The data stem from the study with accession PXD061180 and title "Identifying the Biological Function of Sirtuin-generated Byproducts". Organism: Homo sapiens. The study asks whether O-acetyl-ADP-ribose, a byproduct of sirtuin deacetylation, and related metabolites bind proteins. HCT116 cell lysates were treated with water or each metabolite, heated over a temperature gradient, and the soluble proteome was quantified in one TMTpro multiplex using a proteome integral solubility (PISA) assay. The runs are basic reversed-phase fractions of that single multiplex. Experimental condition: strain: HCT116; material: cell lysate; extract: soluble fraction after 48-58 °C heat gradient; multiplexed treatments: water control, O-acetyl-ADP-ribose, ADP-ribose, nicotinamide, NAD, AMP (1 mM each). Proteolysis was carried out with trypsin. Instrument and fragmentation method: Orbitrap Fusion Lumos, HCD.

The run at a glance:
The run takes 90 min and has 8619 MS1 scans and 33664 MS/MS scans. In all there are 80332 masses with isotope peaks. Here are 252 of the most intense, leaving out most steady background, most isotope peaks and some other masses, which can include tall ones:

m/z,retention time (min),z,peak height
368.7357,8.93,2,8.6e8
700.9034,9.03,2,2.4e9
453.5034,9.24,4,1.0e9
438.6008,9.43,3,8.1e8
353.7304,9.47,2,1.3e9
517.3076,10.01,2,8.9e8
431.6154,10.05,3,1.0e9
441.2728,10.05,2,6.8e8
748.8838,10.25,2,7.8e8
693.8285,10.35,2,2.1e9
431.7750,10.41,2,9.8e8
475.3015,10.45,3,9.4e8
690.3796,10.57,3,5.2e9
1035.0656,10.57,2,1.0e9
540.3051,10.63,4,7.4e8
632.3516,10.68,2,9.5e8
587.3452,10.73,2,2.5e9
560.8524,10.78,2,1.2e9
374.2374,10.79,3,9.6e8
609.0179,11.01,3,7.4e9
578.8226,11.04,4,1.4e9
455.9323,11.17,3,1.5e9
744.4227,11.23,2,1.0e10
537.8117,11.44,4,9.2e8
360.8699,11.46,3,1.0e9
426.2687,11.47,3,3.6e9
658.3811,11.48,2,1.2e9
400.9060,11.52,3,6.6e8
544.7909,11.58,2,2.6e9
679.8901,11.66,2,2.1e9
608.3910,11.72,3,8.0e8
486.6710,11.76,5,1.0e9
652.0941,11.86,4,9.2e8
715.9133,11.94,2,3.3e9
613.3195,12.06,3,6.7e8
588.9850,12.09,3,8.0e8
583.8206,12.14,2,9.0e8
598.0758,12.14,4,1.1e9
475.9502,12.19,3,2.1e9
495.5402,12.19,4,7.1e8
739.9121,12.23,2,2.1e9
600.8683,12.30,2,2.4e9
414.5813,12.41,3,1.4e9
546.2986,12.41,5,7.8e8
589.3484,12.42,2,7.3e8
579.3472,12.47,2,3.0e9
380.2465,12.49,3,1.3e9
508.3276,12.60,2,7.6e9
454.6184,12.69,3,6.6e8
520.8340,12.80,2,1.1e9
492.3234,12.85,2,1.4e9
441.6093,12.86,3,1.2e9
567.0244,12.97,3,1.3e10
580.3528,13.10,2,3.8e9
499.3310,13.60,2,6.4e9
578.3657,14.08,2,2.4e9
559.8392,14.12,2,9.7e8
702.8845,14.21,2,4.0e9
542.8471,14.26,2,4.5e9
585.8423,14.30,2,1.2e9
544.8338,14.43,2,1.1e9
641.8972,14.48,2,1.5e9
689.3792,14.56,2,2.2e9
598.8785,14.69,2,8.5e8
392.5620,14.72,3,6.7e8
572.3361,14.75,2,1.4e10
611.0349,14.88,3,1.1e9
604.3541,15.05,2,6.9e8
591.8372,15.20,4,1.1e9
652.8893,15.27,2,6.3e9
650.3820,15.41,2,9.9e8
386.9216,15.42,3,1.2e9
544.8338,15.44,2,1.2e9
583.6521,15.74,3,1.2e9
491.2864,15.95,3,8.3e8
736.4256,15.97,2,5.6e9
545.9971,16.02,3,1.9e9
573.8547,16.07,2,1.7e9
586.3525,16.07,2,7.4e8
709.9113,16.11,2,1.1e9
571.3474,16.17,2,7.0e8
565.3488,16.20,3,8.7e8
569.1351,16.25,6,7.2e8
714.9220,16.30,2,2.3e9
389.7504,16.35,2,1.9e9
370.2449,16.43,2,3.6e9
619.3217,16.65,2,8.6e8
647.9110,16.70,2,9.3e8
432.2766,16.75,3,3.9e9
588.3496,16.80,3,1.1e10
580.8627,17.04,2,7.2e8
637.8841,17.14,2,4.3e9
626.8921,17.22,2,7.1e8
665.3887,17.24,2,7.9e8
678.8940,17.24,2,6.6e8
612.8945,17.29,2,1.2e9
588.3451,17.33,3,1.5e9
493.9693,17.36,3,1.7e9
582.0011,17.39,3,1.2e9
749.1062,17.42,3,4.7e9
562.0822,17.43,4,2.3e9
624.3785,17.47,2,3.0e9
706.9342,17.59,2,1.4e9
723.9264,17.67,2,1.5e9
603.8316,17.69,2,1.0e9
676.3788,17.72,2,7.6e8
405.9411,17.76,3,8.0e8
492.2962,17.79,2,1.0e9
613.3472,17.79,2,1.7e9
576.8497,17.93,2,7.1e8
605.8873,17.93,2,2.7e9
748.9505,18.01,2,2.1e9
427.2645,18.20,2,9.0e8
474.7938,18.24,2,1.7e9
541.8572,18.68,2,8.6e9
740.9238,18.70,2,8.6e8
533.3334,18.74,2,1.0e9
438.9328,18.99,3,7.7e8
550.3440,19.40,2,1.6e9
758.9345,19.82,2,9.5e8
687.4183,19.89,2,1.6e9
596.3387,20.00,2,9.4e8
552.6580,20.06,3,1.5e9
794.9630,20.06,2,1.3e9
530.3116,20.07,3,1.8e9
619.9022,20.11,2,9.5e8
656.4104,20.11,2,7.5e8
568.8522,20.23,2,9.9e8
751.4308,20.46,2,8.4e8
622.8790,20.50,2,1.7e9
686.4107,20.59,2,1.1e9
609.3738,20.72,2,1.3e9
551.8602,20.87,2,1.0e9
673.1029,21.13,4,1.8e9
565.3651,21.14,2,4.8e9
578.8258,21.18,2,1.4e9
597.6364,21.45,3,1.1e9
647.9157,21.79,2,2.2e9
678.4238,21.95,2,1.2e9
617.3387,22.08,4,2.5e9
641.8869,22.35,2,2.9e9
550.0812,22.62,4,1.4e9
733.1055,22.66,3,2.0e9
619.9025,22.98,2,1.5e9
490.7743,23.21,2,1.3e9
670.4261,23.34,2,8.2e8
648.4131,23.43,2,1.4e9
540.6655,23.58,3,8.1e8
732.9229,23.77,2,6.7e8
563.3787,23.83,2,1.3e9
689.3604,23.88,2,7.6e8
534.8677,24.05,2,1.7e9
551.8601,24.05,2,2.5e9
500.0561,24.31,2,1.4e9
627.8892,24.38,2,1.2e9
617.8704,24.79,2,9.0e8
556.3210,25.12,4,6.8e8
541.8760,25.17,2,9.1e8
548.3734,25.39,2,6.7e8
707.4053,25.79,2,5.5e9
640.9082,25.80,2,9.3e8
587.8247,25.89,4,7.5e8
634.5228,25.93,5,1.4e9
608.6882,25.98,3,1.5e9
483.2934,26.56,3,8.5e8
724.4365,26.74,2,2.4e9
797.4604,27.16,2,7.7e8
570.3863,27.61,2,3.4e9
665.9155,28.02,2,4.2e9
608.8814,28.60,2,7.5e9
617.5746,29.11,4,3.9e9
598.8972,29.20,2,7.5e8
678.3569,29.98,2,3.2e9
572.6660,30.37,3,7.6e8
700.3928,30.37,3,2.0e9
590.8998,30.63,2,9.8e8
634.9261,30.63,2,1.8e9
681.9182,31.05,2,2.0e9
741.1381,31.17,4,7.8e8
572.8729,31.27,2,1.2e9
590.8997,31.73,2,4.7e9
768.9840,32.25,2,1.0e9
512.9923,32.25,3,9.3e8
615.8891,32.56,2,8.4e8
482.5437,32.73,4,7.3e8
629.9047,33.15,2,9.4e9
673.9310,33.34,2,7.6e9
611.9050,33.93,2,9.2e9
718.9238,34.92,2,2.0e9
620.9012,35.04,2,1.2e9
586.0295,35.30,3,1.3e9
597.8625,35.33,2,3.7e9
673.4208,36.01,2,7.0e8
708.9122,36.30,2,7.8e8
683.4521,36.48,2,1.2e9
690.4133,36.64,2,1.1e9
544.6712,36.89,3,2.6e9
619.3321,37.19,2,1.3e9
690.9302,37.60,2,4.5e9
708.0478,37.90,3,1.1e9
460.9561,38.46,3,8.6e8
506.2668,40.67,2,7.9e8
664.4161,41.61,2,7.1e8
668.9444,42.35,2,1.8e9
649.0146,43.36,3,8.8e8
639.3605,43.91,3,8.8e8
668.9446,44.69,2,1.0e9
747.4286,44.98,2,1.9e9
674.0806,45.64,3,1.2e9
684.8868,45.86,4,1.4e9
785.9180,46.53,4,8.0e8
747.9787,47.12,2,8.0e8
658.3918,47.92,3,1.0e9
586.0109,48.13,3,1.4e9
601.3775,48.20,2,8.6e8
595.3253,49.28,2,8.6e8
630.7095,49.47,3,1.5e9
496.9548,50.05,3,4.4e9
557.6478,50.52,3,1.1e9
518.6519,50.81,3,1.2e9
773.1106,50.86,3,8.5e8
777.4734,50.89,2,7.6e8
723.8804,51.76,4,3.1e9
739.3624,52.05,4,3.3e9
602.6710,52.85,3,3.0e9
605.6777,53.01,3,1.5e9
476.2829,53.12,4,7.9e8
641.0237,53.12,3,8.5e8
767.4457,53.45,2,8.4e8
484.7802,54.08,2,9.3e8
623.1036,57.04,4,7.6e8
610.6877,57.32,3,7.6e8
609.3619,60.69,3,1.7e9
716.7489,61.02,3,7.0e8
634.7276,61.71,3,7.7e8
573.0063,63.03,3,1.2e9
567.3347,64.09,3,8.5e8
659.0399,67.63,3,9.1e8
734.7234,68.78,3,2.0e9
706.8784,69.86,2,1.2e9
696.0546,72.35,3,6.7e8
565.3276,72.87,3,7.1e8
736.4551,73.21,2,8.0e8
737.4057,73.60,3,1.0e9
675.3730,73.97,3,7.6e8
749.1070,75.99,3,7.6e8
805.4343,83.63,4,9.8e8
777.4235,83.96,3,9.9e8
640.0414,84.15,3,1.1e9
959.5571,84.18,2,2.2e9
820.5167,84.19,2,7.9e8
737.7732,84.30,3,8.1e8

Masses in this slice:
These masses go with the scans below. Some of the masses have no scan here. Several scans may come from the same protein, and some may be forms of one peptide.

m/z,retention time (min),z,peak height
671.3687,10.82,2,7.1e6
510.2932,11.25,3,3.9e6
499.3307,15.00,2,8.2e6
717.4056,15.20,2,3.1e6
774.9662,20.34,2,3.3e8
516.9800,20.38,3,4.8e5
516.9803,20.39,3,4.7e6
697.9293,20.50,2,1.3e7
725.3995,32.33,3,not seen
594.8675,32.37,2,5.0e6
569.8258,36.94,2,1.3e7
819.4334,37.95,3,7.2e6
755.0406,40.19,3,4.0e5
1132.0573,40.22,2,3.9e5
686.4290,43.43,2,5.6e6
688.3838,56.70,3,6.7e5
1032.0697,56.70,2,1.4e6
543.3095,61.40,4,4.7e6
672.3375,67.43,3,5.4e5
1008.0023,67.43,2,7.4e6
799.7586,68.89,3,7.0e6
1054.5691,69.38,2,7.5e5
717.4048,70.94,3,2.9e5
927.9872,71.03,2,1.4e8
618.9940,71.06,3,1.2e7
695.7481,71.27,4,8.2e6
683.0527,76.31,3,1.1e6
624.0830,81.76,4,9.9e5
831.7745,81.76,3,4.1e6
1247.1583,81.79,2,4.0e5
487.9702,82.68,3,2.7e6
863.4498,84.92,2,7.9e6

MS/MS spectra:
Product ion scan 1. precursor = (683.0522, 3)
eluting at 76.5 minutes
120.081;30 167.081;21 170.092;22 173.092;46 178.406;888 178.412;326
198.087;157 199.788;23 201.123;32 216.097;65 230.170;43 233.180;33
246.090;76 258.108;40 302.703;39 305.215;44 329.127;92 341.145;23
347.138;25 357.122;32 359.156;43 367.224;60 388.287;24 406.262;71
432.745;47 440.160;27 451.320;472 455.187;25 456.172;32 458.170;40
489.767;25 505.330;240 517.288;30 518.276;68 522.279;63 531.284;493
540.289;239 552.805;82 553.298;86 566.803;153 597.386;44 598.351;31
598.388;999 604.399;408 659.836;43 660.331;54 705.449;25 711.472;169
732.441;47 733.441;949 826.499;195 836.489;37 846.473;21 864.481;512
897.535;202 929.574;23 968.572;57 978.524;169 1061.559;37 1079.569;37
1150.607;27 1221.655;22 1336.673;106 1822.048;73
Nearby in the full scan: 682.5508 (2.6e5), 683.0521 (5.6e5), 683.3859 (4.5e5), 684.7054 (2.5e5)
Proposed peptide: [TMTpro]-TVVEMNTAADIFK[TMTpro] (0.99)
Labelled peaks: y1+ 451.320; y2+ 598.388; y3+ 711.472; y4+ 826.499; y5+ 897.535; y6+ 968.572; b1+ 406.262; b2+ 505.330; b3+ 604.399; b4+ 733.441; b5+ 864.481; b6+ 978.524; b7+ 1079.569; b8+ 1150.607; b9+ 1221.655; b10+ 1336.673; b5-H2O+ 846.473; b7-H2O+ 1061.559; a4+ 705.449; a5+ 836.489; int(TA) 173.092; int(NT-H2O) 198.087; int(NT) 216.097; int(MN) 246.090; int(AAD) 258.108; int(MNT-H2O) 329.127; int(MNT) 347.138; int(TAAD) 359.156; immonium F 120.081; intact tag 305.215

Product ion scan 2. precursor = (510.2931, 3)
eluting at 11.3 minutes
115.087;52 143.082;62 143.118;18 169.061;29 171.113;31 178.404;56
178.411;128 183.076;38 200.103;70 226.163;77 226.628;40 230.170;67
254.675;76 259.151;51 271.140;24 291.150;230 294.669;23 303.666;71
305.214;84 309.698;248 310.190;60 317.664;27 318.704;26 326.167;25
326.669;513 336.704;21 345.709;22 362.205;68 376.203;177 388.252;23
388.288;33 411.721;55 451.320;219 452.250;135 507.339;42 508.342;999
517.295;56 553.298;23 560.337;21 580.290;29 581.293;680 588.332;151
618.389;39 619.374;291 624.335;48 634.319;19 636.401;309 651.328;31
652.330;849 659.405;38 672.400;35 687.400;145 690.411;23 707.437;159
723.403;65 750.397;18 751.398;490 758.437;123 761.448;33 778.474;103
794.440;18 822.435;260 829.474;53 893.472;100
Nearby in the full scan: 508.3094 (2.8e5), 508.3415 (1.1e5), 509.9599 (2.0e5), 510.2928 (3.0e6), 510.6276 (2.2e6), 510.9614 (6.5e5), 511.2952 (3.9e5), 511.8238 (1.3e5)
Proposed peptide: [TMTpro]-M[Oxidation]EAVAAQGK[TMTpro] (0.99)
Labelled peaks: y1+ 451.320; y1++ 226.163; y2+ 508.342; y2++ 254.675; y3+ 636.401; y3++ 318.704; y4+ 707.437; y5+ 778.474; b1+ 452.250; b2+ 581.293; b3+ 652.330; b4+ 751.398; b5+ 822.435; b6+ 893.472; y3-H2O+ 618.389; y3-NH3+ 619.374; y3-NH3++ 310.190; y4-NH3+ 690.411; y4-NH3++ 345.709; y5-NH3+ 761.448; b2-CH4SO+ 517.295; b3-CH4SO+ 588.332; b3-H2O+ 634.319; b4-CH4SO+ 687.400; b5-CH4SO+ 758.437; b6-CH4SO+ 829.474; a2+ 553.298; a3+ 624.335; a4+ 723.403; a5+ 794.440; int(AA-CO) 115.087; int(AA) 143.082; int(AV-CO) 143.118; int(AV) 171.113; int(AQ) 200.103; int(AAQ) 271.140; intact tag 305.214

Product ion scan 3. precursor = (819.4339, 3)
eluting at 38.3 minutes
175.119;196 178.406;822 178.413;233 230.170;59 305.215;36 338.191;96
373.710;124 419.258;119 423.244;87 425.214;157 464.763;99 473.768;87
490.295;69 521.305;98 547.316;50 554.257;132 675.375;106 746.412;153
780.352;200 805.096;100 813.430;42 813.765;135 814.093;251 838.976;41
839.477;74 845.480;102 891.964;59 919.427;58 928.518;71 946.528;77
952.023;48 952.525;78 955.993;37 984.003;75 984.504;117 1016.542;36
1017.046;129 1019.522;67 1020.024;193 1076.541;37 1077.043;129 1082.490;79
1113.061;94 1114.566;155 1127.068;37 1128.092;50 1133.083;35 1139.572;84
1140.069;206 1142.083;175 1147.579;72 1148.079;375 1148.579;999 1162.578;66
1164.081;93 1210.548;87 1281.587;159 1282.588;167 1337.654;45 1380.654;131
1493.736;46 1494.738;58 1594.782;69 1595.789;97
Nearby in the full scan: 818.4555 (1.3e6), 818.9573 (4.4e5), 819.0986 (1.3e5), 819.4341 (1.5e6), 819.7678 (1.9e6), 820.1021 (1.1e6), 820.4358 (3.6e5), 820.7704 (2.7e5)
Proposed peptide: [TMTpro]-NAGQAVTIVAQYRPEEYSR (0.99)
Labelled peaks: y1+ 175.119; y3+ 425.214; y4+ 554.257; y6+ 780.352; y17++ 984.003; y18++ 1019.522; b1+ 419.258; b2+ 490.295; b3+ 547.316; b4+ 675.375; b5+ 746.412; b6+ 845.480; b7+ 946.528; b13++ 838.976; b15++ 952.023; b16++ 1016.542; y7-NH3+ 919.427; y8-NH3+ 1082.490; y9-NH3+ 1210.548; y10-NH3+ 1281.587; y11-NH3+ 1380.654; y12-NH3+ 1493.736; y13-NH3+ 1594.782; b7-H2O+ 928.518; b18-NH3++ 1133.083; prec-H2O+++ 813.430; prec-NH3+++ 813.765; intact tag 305.215; prec-NH3+++ isotope 814.093; b13++ isotope 839.477; b15++ isotope 952.525; y17++ isotope 984.504; y10-NH3+ isotope 1282.588; y12-NH3+ isotope 1494.738; y13-NH3+ isotope 1595.789

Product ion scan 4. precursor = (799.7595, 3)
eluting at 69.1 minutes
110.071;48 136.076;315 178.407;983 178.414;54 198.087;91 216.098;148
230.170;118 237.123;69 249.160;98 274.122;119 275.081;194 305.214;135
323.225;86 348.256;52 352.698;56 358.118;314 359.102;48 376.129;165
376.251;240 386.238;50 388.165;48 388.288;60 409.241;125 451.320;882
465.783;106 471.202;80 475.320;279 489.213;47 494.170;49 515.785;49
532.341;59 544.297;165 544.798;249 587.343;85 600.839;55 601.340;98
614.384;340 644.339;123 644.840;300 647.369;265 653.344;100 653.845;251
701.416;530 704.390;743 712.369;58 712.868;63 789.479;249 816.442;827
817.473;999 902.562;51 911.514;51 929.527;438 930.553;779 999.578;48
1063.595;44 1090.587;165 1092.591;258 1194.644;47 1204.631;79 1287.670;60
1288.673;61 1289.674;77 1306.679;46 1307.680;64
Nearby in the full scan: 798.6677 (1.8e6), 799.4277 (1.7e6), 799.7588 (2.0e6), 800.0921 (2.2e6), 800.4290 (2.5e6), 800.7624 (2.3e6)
Proposed peptide: [TMTpro]-AVGDGILC[Carbamidomethyl]NTYIDSYK[TMTpro] (0.99)
Labelled peaks: y1+ 451.320; y2+ 614.384; y3+ 701.416; y4+ 816.442; y5+ 929.527; y6+ 1092.591; y8+ 1307.680; b1+ 376.251; b2+ 475.320; b3+ 532.341; b4+ 647.369; b5+ 704.390; b6+ 817.473; b7+ 930.553; b8+ 1090.587; b9+ 1204.631; y5-H2O+ 911.514; y8-H2O+ 1289.674; b10-H2O+ 1287.670; a1+ 348.256; a6+ 789.479; a7+ 902.562; int(NT-H2O) 198.087; int(NT) 216.098; int(LC[Carbamidomethyl]) 274.122; int(C[Carbamidomethyl]N) 275.081; int(C[Carbamidomethyl]NT-H2O) 358.118; int(C[Carbamidomethyl]NT) 376.129; int(LC[Carbamidomethyl]N) 388.165; int(LC[Carbamidomethyl]NT) 489.213; immonium Y 136.076; intact tag 305.214; b10-H2O+ isotope 1288.673

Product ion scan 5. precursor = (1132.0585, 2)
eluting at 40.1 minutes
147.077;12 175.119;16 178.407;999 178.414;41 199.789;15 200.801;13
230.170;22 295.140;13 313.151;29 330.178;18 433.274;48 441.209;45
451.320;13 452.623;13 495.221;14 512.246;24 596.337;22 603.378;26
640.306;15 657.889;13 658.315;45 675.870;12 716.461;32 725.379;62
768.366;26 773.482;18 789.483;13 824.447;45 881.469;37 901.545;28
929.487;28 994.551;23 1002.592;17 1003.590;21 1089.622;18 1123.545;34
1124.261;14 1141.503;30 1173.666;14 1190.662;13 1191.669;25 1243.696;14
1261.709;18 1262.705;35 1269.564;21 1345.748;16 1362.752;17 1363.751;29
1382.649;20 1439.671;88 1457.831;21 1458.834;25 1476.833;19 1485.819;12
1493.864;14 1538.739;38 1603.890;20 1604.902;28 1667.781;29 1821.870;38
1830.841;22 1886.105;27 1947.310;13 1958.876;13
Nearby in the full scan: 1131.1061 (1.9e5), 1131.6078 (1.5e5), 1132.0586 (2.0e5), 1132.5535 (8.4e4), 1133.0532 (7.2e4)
Proposed peptide: [TMTpro]-QYEVGLQNLC[Carbamidomethyl]NSYQSR (0.99)
Labelled peaks: y1+ 175.119; y5+ 640.306; y9+ 1141.503; y10+ 1269.564; y11+ 1382.649; y12+ 1439.671; y13+ 1538.739; y14+ 1667.781; y15+ 1830.841; b1+ 433.274; b2+ 596.337; b3+ 725.379; b4+ 824.447; b5+ 881.469; b6+ 994.551; prec-NH3++ 1123.545

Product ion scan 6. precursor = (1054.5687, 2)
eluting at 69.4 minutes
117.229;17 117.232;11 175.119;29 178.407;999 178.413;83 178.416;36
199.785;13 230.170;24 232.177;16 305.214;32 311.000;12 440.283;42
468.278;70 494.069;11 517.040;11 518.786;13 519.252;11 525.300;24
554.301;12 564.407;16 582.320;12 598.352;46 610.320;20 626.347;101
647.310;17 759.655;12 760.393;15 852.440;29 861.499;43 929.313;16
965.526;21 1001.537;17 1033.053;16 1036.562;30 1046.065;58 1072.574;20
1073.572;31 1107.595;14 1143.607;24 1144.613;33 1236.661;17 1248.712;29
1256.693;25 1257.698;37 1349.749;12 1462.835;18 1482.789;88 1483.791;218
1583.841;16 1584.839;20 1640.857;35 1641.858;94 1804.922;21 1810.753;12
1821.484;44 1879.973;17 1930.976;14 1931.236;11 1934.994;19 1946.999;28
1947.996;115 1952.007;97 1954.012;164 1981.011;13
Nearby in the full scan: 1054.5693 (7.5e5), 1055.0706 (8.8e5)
Proposed peptide: [TMTpro]-YGTPELAAQIIQASGER (0.99)
Labelled peaks: y1+ 175.119; y5+ 519.252; y6+ 647.310; y7+ 760.393; y9+ 1001.537; y10+ 1072.574; y11+ 1143.607; y12+ 1256.693; y14+ 1482.789; y15+ 1583.841; y16+ 1640.857; b1+ 468.278; b2+ 525.300; b3+ 626.347; b5+ 852.440; b6+ 965.526; b7+ 1036.562; b8+ 1107.595; a1+ 440.283; a3+ 598.352; int(PELAAQ) 610.320; intact tag 305.214; y11+ isotope 1144.613; y12+ isotope 1257.698; y15+ isotope 1584.839

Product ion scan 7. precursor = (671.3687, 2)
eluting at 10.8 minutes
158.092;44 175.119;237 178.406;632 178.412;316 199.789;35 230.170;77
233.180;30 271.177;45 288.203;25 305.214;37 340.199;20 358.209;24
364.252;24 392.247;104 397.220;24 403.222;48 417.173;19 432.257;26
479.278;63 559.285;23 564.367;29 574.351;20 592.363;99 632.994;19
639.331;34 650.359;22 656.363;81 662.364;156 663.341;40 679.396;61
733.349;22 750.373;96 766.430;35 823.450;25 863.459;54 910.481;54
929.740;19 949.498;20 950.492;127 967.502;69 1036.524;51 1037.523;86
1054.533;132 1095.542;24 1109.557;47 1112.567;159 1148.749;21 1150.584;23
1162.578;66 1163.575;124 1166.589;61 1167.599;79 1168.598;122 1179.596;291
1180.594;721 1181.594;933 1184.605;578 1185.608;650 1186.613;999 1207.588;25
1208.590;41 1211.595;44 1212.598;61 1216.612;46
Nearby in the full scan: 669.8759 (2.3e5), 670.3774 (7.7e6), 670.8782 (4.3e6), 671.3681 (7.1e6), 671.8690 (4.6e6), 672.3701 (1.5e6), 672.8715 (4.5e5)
Proposed peptide: [TMTpro]-SSISSGSGSLR (0.99)
Labelled peaks: y1+ 175.119; y2+ 288.203; y4+ 432.257; y7+ 663.341; y8+ 750.373; y9+ 863.459; y10+ 950.492; b1+ 392.247; b2+ 479.278; b3+ 592.363; b4+ 679.396; b5+ 766.430; b6+ 823.450; b7+ 910.481; b8+ 967.502; b9+ 1054.533; y1-NH3+ 158.092; y2-NH3+ 271.177; y3-NH3+ 358.209; y6-NH3+ 559.285; y8-NH3+ 733.349; b3-H2O+ 574.351; b8-H2O+ 949.498; b9-H2O+ 1036.524; a1+ 364.252; a3+ 564.367; prec-H2O++ 662.364; intact tag 305.214

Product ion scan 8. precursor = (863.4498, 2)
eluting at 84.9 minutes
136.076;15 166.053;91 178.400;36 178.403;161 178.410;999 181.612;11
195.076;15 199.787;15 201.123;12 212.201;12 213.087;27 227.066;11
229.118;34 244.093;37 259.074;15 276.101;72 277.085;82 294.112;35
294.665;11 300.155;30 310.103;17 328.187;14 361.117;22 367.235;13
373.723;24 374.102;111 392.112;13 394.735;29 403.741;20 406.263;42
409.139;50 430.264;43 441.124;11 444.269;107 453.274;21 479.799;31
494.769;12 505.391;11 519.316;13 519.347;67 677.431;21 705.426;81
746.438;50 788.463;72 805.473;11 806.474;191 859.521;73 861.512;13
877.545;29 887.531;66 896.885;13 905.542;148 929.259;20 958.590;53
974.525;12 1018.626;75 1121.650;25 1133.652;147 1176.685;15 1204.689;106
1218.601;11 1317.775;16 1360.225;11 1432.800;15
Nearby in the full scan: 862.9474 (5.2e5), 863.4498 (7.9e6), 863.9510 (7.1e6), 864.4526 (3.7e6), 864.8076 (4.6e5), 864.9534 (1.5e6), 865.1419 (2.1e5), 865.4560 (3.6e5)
Proposed peptide: [TMTpro]-TLWTVLDAIDQM[Oxidation] (0.90)
Labelled peaks: y1+ 166.053; y2+ 294.112; y3+ 409.139; b1+ 406.263; b2+ 519.347; b3+ 705.426; b4+ 806.474; b5+ 905.542; b6+ 1018.626; b7+ 1133.652; b8+ 1204.689; b9+ 1317.775; b10+ 1432.800; y2-H2O+ 276.101; y2-NH3+ 277.085; y3-NH3+ 392.112; b4-H2O+ 788.463; b5-H2O+ 887.531; a3+ 677.431; a5+ 877.545; int(LDA) 300.155; int(VLD) 328.187

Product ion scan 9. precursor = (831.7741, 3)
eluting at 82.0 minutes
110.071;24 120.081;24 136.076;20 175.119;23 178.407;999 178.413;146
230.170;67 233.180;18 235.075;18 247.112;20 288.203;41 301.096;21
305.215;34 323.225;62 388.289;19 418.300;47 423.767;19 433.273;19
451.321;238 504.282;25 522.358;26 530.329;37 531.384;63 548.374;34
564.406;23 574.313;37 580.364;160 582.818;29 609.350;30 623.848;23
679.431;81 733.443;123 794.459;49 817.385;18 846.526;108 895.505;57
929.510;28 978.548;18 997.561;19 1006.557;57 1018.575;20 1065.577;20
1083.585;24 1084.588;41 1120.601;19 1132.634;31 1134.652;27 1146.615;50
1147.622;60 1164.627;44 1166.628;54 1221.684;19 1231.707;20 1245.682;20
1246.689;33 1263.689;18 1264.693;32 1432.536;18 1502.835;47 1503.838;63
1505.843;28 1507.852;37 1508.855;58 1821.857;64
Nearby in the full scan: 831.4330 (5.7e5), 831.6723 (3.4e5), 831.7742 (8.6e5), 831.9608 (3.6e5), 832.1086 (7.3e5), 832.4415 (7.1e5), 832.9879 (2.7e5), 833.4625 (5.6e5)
Proposed peptide: [TMTpro]-LLSDLC[Carbamidomethyl]GTVM[Oxidation]STTDVEK[TMTpro] (0.99)
Labelled peaks: y1+ 451.321; y2+ 580.364; y3+ 679.431; y4+ 794.459; y5+ 895.505; y7+ 1083.585; b1+ 418.300; b2+ 531.384; b4+ 733.443; b5+ 846.526; b6+ 1006.557; b8+ 1164.627; b9+ 1263.689; y6-H2O+ 978.548; y7-H2O+ 1065.577; y8-CH4SO+ 1166.628; b8-H2O+ 1146.615; b9-H2O+ 1245.682; intact tag 305.215; b8-H2O+ isotope 1147.622

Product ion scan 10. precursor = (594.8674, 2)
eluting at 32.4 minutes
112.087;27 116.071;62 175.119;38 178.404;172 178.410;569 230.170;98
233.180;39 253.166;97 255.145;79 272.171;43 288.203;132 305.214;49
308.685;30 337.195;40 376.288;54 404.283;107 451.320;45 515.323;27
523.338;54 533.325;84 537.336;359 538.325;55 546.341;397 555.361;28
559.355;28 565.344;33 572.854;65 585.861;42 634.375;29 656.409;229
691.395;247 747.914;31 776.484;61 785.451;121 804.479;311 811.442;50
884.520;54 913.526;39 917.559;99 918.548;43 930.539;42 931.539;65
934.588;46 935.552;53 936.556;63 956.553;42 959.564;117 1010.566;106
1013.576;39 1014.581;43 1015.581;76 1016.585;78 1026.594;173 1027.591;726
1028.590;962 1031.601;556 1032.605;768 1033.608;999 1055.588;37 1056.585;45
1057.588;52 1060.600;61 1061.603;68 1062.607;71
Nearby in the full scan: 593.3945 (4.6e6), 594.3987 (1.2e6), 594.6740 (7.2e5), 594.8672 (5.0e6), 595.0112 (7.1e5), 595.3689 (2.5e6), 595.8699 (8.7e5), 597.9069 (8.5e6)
Proposed peptide: [TMTpro]-VETGILRP (0.99)
Labelled peaks: y1+ 116.071; y2+ 272.171; y5+ 555.361; y6+ 656.409; y7+ 785.451; b1+ 404.283; b2+ 533.325; b3+ 634.375; b4+ 691.395; b5+ 804.479; b6+ 917.559; b7++ 537.336; y2-NH3+ 255.145; a1+ 376.288; a5+ 776.484; prec-H2O++ 585.861; immonium R-NH3 112.087; intact tag 305.214

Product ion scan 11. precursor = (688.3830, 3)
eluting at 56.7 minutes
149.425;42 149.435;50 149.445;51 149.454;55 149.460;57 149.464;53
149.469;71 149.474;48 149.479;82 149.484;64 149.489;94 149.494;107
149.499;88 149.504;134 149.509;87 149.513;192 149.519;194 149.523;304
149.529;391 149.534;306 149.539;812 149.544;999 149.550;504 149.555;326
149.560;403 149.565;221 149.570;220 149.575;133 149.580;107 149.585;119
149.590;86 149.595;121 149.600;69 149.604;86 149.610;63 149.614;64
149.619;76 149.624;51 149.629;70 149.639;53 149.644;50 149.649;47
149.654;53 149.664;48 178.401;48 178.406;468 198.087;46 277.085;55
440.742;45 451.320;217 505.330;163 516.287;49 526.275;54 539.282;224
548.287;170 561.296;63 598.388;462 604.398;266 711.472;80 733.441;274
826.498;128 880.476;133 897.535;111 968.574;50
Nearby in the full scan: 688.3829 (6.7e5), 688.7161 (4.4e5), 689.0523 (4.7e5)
Against scan 1, the neutral mass is about 15.99 Da heavier. Shared peaks include scan 1's b3+, b4+, y1+, y2+, y3+, y4+, y5+ and y6+. Shifted by that mass: that scan's b5+ to 880.476.
Proposed peptide: [TMTpro]-TVVEM[Oxidation]NTAADIFK[TMTpro] (0.99)
Labelled peaks: y1+ 451.320; y2+ 598.388; y3+ 711.472; y4+ 826.498; y5+ 897.535; y6+ 968.574; b2+ 505.330; b3+ 604.398; b4+ 733.441; b5+ 880.476

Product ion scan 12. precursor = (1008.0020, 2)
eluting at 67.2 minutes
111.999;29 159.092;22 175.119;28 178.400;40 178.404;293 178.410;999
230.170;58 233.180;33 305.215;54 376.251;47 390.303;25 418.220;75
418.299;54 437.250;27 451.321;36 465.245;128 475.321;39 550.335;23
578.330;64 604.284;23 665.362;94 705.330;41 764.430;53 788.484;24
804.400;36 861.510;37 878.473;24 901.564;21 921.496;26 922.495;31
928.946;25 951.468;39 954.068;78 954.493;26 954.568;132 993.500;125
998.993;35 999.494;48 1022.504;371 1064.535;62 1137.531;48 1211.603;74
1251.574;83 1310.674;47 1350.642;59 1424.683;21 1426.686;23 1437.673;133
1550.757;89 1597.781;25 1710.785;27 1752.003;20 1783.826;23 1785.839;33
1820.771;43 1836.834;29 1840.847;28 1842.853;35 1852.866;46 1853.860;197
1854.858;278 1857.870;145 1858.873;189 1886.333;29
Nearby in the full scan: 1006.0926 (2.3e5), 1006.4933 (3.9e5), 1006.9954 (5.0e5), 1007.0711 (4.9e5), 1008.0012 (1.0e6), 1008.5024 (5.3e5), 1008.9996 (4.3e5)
Proposed peptide: [TMTpro]-C[Carbamidomethyl]LSVNDAFVTGEWGR (0.99)
Labelled peaks: y1+ 175.119; y3+ 418.220; y5+ 604.284; y6+ 705.330; y7+ 804.400; y8+ 951.468; y9+ 1022.504; y10+ 1137.531; y11+ 1251.574; y12+ 1350.642; y13+ 1437.673; y14+ 1550.757; b1+ 465.245; b2+ 578.330; b3+ 665.362; b4+ 764.430; b5+ 878.473; b6+ 993.500; b7+ 1064.535; b8+ 1211.603; b9+ 1310.674; b12+ 1597.781; a1+ 437.250; a2+ 550.335; prec-H2O++ 998.993; prec-NH3++ 999.494; immonium W 159.092; intact tag 305.215

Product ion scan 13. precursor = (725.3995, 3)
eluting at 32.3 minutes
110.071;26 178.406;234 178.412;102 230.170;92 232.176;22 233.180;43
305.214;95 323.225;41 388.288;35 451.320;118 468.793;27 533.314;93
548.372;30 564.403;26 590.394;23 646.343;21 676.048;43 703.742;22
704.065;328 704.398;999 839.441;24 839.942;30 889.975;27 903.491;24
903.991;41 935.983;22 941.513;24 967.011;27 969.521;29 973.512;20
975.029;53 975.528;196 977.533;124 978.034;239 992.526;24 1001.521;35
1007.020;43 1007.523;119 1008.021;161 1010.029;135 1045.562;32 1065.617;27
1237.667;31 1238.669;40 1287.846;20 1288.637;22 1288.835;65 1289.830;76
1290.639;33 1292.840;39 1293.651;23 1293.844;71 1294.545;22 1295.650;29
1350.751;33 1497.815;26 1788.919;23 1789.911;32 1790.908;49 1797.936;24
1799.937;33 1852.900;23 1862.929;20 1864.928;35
Proposed peptide: [TMTpro]-PM[Oxidation]QFLGDEETVRK[TMTpro] (0.70)
Labelled peaks: y1+ 451.320; y5++ 468.793; y6+ 1065.617; y6++ 533.314; y8+ 1237.667; y9+ 1350.751; y10+ 1497.815; y2-NH3+ 590.394; b7-CH4SO+ 1045.562; prec-CH4SO+++ 704.065; intact tag 305.214; y8+ isotope 1238.669

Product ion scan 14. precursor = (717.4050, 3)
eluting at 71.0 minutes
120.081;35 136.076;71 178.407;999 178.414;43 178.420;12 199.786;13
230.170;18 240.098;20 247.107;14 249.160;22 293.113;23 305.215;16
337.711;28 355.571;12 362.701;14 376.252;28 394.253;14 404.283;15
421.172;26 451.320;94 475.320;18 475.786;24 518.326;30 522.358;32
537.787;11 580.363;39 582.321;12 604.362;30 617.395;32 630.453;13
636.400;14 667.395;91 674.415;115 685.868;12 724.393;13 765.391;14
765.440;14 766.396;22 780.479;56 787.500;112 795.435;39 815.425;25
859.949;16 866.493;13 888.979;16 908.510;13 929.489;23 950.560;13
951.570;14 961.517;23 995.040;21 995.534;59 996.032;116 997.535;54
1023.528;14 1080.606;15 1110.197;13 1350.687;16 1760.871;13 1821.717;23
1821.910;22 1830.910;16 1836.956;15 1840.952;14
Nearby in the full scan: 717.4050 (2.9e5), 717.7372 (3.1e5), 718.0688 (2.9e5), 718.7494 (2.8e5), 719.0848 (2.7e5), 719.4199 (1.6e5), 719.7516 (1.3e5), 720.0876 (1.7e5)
Proposed peptide: [TMTpro]-AAAVGIYEQYLSEK[TMTpro] (0.99)
Labelled peaks: y1+ 451.320; y2+ 580.363; y3+ 667.395; y4+ 780.479; b1+ 376.252; b3+ 518.326; b4+ 617.395; b5+ 674.415; b6+ 787.500; b7+ 950.560; int(YEQ) 421.172; immonium Y 136.076; intact tag 305.215; b7+ isotope 951.570

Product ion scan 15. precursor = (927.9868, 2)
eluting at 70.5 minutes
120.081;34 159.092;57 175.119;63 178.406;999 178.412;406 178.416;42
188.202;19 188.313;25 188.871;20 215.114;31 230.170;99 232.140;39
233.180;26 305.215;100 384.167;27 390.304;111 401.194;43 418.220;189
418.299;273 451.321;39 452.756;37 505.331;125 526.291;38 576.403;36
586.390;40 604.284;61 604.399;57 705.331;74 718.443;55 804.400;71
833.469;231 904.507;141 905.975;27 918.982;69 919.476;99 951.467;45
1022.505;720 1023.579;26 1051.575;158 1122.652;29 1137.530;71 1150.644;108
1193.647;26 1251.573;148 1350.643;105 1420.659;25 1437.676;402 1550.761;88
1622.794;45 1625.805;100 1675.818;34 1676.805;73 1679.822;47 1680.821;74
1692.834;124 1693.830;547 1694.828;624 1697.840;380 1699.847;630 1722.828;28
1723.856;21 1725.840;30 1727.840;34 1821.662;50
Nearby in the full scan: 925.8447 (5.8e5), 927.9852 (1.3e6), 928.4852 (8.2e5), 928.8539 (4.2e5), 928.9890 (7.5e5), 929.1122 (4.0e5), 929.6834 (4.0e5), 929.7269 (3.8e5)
Compared with scan 12, this peptide measures about 160.03 Da lighter. Shared peaks include scan 12's y6+, y7+, y8+, y9+, y10+, y11+, y12+ and y13+. Moved by the same mass: that scan's b2+ to 418.299 (b1+ here), b3+ to 505.331 (b2+ here), b4+ to 604.399 (b3+ here), b5+ to 718.443 (b4+ here), b6+ to 833.469 (b5+ here).
Proposed peptide: [TMTpro]-LSVNDAFVTGEWGR (0.99)
Labelled peaks: y1+ 175.119; y2+ 232.140; y3+ 418.220; y5+ 604.284; y6+ 705.331; y7+ 804.400; y8+ 951.467; y9+ 1022.505; y10+ 1137.530; y11+ 1251.573; y12+ 1350.643; y13+ 1437.676; b1+ 418.299; b2+ 505.331; b3+ 604.399; b4+ 718.443; b5+ 833.469; b6+ 904.507; b7+ 1051.575; b8+ 1150.644; y2-NH3+ 215.114; y3-NH3+ 401.194; y13-NH3+ 1420.659; b3-H2O+ 586.390; a1+ 390.304; a3+ 576.403; a7+ 1023.579; a8+ 1122.652; prec-H2O++ 918.982; prec-NH3++ 919.476; immonium F 120.081; immonium W 159.092; intact tag 305.215

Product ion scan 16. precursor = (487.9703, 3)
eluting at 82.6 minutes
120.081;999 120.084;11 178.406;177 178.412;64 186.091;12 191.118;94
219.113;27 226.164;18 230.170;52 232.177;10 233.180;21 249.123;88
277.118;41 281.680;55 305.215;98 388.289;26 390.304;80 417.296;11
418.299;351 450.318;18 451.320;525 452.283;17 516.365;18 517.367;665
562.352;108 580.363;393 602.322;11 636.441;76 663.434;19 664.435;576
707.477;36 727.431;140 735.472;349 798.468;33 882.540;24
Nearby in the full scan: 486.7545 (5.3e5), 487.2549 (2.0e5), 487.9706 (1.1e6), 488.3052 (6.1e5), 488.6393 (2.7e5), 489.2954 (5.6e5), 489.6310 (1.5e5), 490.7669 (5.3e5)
Proposed peptide: [TMTpro]-VFLAFEK[TMTpro] (0.65)
Labelled peaks: y1+ 451.320; y1++ 226.164; y2+ 580.363; y3+ 727.431; y4+ 798.468; b3+ 664.435; b4+ 735.472; b5+ 882.540; y2-H2O+ 562.352; y2-H2O++ 281.680; a3+ 636.441; a4+ 707.477; int(AF-CO) 191.118; int(AF) 219.113; int(FE-CO) 249.123; int(FE) 277.118; immonium F 120.081; intact tag 305.215

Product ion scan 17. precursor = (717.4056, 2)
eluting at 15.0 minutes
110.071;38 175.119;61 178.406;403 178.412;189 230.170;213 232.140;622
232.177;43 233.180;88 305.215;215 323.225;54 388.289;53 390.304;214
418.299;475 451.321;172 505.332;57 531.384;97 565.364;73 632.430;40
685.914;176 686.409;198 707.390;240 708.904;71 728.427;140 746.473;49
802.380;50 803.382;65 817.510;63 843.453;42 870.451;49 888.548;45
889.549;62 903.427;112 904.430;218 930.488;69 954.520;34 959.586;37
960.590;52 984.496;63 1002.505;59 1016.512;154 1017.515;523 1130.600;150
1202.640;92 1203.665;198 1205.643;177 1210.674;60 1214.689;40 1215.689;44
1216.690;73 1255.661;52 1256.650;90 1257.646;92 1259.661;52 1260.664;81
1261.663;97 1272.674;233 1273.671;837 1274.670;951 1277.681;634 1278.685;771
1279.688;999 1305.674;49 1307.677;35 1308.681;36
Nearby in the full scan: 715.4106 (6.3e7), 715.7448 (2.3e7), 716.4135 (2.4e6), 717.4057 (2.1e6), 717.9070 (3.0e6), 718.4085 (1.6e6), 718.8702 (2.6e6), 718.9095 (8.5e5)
Proposed peptide: [TMTpro]-IITGGAAAQDGR (0.99)
Labelled peaks: y1+ 175.119; y2+ 232.140; y9+ 802.380; y10+ 903.427; y11+ 1016.512; b1+ 418.299; b2+ 531.384; b3+ 632.430; b5+ 746.473; b6+ 817.510; b7+ 888.548; b8+ 959.586; a1+ 390.304; intact tag 305.215

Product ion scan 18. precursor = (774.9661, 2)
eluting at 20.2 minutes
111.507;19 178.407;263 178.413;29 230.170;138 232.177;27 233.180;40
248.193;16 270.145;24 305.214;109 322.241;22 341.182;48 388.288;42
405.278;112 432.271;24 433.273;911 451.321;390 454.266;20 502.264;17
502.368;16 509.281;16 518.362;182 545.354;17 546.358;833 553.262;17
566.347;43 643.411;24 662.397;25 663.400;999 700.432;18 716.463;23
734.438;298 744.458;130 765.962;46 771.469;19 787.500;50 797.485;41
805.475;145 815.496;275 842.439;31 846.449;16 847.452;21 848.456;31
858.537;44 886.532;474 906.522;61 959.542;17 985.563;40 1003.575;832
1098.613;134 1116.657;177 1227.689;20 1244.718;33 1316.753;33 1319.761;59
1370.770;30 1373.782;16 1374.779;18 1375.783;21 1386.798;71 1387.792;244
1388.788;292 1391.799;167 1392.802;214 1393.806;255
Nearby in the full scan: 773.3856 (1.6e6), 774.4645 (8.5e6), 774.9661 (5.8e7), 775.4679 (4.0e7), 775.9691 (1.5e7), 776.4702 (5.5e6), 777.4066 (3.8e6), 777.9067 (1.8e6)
Proposed peptide: [TMTpro]-QLPTAAPDK[TMTpro] (0.99)
Labelled peaks: y1+ 451.321; y2+ 566.347; y3+ 663.400; y4+ 734.438; y5+ 805.475; y6+ 906.522; y7+ 1003.575; y8+ 1116.657; b1+ 433.273; b2+ 546.358; b3+ 643.411; b4+ 744.458; b5+ 815.496; b6+ 886.532; b8+ 1098.613; y7-H2O+ 985.563; b5-H2O+ 797.485; a1+ 405.278; a2+ 518.362; a4+ 716.463; a5+ 787.500; a6+ 858.537; prec-H2O++ 765.962; int(PTA) 270.145; int(PTAA) 341.182; int(PTAAPD) 553.262; intact tag 305.214

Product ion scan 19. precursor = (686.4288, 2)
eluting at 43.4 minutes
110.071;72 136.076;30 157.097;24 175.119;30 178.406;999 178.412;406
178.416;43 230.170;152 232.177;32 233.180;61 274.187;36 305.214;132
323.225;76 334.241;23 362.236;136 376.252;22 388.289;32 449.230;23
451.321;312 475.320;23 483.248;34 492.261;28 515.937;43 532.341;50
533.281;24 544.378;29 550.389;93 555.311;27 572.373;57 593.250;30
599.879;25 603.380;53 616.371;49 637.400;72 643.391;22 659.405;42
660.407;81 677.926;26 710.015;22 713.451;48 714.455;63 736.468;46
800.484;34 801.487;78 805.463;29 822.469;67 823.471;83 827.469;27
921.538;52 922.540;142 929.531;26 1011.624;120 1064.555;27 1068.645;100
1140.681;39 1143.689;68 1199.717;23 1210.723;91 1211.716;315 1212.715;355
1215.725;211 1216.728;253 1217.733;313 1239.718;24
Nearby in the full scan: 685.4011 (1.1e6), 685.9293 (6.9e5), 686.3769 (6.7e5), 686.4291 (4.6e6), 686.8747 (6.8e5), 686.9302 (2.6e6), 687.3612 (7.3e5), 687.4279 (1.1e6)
Proposed peptide: [TMTpro]-GPLSYVK[TMTpro] (0.60)
Labelled peaks: y1+ 451.321; y2+ 550.389; y3+ 713.451; y4+ 800.484; b1+ 362.236; b3+ 572.373; b4+ 659.405; b5+ 822.469; b6+ 921.538; a1+ 334.241; a3+ 544.378; immonium Y 136.076; intact tag 305.214

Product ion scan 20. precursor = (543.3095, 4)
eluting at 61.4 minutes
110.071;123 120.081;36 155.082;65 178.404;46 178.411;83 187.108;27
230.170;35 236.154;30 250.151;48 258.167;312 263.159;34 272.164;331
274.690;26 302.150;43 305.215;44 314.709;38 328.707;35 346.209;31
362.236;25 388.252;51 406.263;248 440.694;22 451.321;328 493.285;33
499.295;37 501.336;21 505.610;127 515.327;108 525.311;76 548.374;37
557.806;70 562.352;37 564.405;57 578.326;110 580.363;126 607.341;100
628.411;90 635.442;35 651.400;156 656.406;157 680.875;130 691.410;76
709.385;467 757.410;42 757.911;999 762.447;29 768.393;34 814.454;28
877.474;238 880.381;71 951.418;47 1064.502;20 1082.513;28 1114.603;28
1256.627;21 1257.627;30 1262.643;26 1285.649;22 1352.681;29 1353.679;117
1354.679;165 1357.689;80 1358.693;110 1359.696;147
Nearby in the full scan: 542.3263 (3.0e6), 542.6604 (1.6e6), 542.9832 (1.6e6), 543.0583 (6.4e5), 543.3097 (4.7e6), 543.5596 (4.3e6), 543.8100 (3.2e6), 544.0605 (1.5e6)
Proposed peptide: [TMTpro]-THLPGFVEQAEALK[TMTpro] plus a sodium ion in place of a proton (+21.982 Da), site not determined (0.90)
Labelled peaks: y1+ 451.321; y2+ 564.405; y3+ 635.442; y6++ 493.285; y7+ 1114.603; y7++ 557.806; y8++ 607.341; y9++ 680.875; y10++ 709.385; y11++ 757.911; y12++ 814.454; b1+ 406.263; b2++ 272.164; b3+ 656.406; b3++ 328.707; b11++ 768.393; b2-H2O+ 525.311; b2-H2O++ 263.159; a2+ 515.327; a3+ 628.411; int(PG) 155.082; int(PGF) 302.150; immonium H 110.071; immonium F 120.081; intact tag 305.215

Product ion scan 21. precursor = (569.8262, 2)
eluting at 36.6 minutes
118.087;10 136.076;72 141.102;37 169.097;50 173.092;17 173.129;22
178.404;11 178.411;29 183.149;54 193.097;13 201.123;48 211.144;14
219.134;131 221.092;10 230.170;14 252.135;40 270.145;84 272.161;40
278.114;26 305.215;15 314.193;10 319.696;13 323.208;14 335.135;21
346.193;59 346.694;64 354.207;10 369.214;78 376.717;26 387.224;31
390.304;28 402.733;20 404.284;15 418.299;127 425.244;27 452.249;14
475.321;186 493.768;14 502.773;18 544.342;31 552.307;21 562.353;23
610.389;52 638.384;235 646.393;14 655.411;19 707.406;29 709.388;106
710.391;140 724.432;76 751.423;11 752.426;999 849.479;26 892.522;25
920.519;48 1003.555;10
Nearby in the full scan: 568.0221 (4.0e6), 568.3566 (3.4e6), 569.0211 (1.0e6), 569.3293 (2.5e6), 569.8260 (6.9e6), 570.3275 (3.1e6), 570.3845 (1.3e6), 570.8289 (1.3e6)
Proposed peptide: [TMTpro]-IGYNPATV (0.99)
Labelled peaks: y1+ 118.087; y2+ 219.134; y4+ 387.224; b1+ 418.299; b2+ 475.321; b3+ 638.384; b4+ 752.426; b5+ 849.479; b6+ 920.519; y2-H2O+ 201.123; y3-H2O+ 272.161; y4-H2O+ 369.214; b7-H2O+ 1003.555; a1+ 390.304; a3+ 610.389; a4+ 724.432; a6+ 892.522; int(PA-CO) 141.102; int(PA) 169.097; int(AT) 173.092; int(GY-CO) 193.097; int(GY) 221.092; int(PAT-H2O) 252.135; int(PAT) 270.145; int(YN) 278.114; int(GYN) 335.135; immonium Y 136.076; intact tag 305.215

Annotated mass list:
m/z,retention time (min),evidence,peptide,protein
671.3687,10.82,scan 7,[TMTpro]-SSISSGSGSLR,DLG1
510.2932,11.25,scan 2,[TMTpro]-M[Oxidation]EAVAAQGK[TMTpro],PGAM1 (or a close relative)
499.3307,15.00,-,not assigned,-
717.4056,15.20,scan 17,[TMTpro]-IITGGAAAQDGR,DLG1
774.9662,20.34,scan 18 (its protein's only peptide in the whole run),[TMTpro]-QLPTAAPDK[TMTpro],ARPP19 (rests on one peptide)
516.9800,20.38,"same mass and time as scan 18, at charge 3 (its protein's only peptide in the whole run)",[TMTpro]-QLPTAAPDK[TMTpro],ARPP19 (rests on one peptide)
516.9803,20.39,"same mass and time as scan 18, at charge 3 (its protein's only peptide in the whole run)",[TMTpro]-QLPTAAPDK[TMTpro],ARPP19 (rests on one peptide)
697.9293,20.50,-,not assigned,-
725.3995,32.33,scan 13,[TMTpro]-PM[Oxidation]QFLGDEETVRK[TMTpro] (uncertain),"PGAM1 (or a close relative), if the peptide is right"
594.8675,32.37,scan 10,[TMTpro]-VETGILRP,EEF1A2
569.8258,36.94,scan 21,[TMTpro]-IGYNPATV,EEF1A2
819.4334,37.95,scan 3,[TMTpro]-NAGQAVTIVAQYRPEEYSR,DLG1
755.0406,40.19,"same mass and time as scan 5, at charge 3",[TMTpro]-QYEVGLQNLC[Carbamidomethyl]NSYQSR,MORC2
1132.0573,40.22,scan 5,[TMTpro]-QYEVGLQNLC[Carbamidomethyl]NSYQSR,MORC2
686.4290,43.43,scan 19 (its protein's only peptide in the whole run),[TMTpro]-GPLSYVK[TMTpro] (uncertain),"SC5D, if the peptide is right (rests on one peptide)"
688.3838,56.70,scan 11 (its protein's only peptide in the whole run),[TMTpro]-TVVEM[Oxidation]NTAADIFK[TMTpro],STAG2 (rests on one peptide)
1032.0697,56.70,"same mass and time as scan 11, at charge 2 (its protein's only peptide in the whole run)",[TMTpro]-TVVEM[Oxidation]NTAADIFK[TMTpro],STAG2 (rests on one peptide)
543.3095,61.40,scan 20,[TMTpro]-THLPGFVEQAEALK[TMTpro] with a sodium ion in place of a proton (+21.982 Da); the site is not settled,PRDX5
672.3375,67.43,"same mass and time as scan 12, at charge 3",[TMTpro]-C[Carbamidomethyl]LSVNDAFVTGEWGR,PRDX5
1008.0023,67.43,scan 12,[TMTpro]-C[Carbamidomethyl]LSVNDAFVTGEWGR,PRDX5
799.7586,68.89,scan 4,[TMTpro]-AVGDGILC[Carbamidomethyl]NTYIDSYK[TMTpro],PDCD4
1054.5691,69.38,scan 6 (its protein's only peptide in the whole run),[TMTpro]-YGTPELAAQIIQASGER,LNX2 (rests on one peptide)
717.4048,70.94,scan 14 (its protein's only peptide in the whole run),[TMTpro]-AAAVGIYEQYLSEK[TMTpro],SNX13 (rests on one peptide)
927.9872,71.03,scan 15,[TMTpro]-LSVNDAFVTGEWGR,PRDX5
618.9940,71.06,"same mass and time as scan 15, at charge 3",[TMTpro]-LSVNDAFVTGEWGR,PRDX5
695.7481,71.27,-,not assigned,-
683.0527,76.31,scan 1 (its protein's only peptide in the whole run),[TMTpro]-TVVEMNTAADIFK[TMTpro],STAG2 (rests on one peptide)
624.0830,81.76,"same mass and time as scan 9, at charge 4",[TMTpro]-LLSDLC[Carbamidomethyl]GTVM[Oxidation]STTDVEK[TMTpro],PDCD4
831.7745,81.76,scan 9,[TMTpro]-LLSDLC[Carbamidomethyl]GTVM[Oxidation]STTDVEK[TMTpro],PDCD4
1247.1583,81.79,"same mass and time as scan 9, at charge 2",[TMTpro]-LLSDLC[Carbamidomethyl]GTVM[Oxidation]STTDVEK[TMTpro],PDCD4
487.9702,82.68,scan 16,[TMTpro]-VFLAFEK[TMTpro] (uncertain),-
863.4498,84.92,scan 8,[TMTpro]-TLWTVLDAIDQM[Oxidation],PGAM1 (or a close relative)

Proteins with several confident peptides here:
- Scans 2 and 8: 2 peptides of Phosphoglycerate mutase 1 (PGAM1, P18669). These scans cover residues 66-77 and 243-251 of its 254 residues. Each could also come from a close relative. Scan 13 may belong here too.
- Scans 3, 7 and 17: 3 peptides of Disks large homolog 1 (DLG1, Q12959). These scans cover residues 258-269, 534-552 and 567-577 of its 904 residues.
- Scans 4 and 9: 2 peptides of Programmed cell death protein 4 (PDCD4, Q53EL6). These scans cover residues 222-238 and 268-283 of its 469 residues.
- Scans 10 and 21: 2 peptides of Elongation factor 1-alpha 2 (EEF1A2, Q05639). These scans cover residues 181-188 and 267-274 of its 463 residues.
- Scans 12, 15 and 20: 3 peptides of Peroxiredoxin-5, mitochondrial (PRDX5, P30044). These scans cover residues 103-116 and 125-139 of its 214 residues.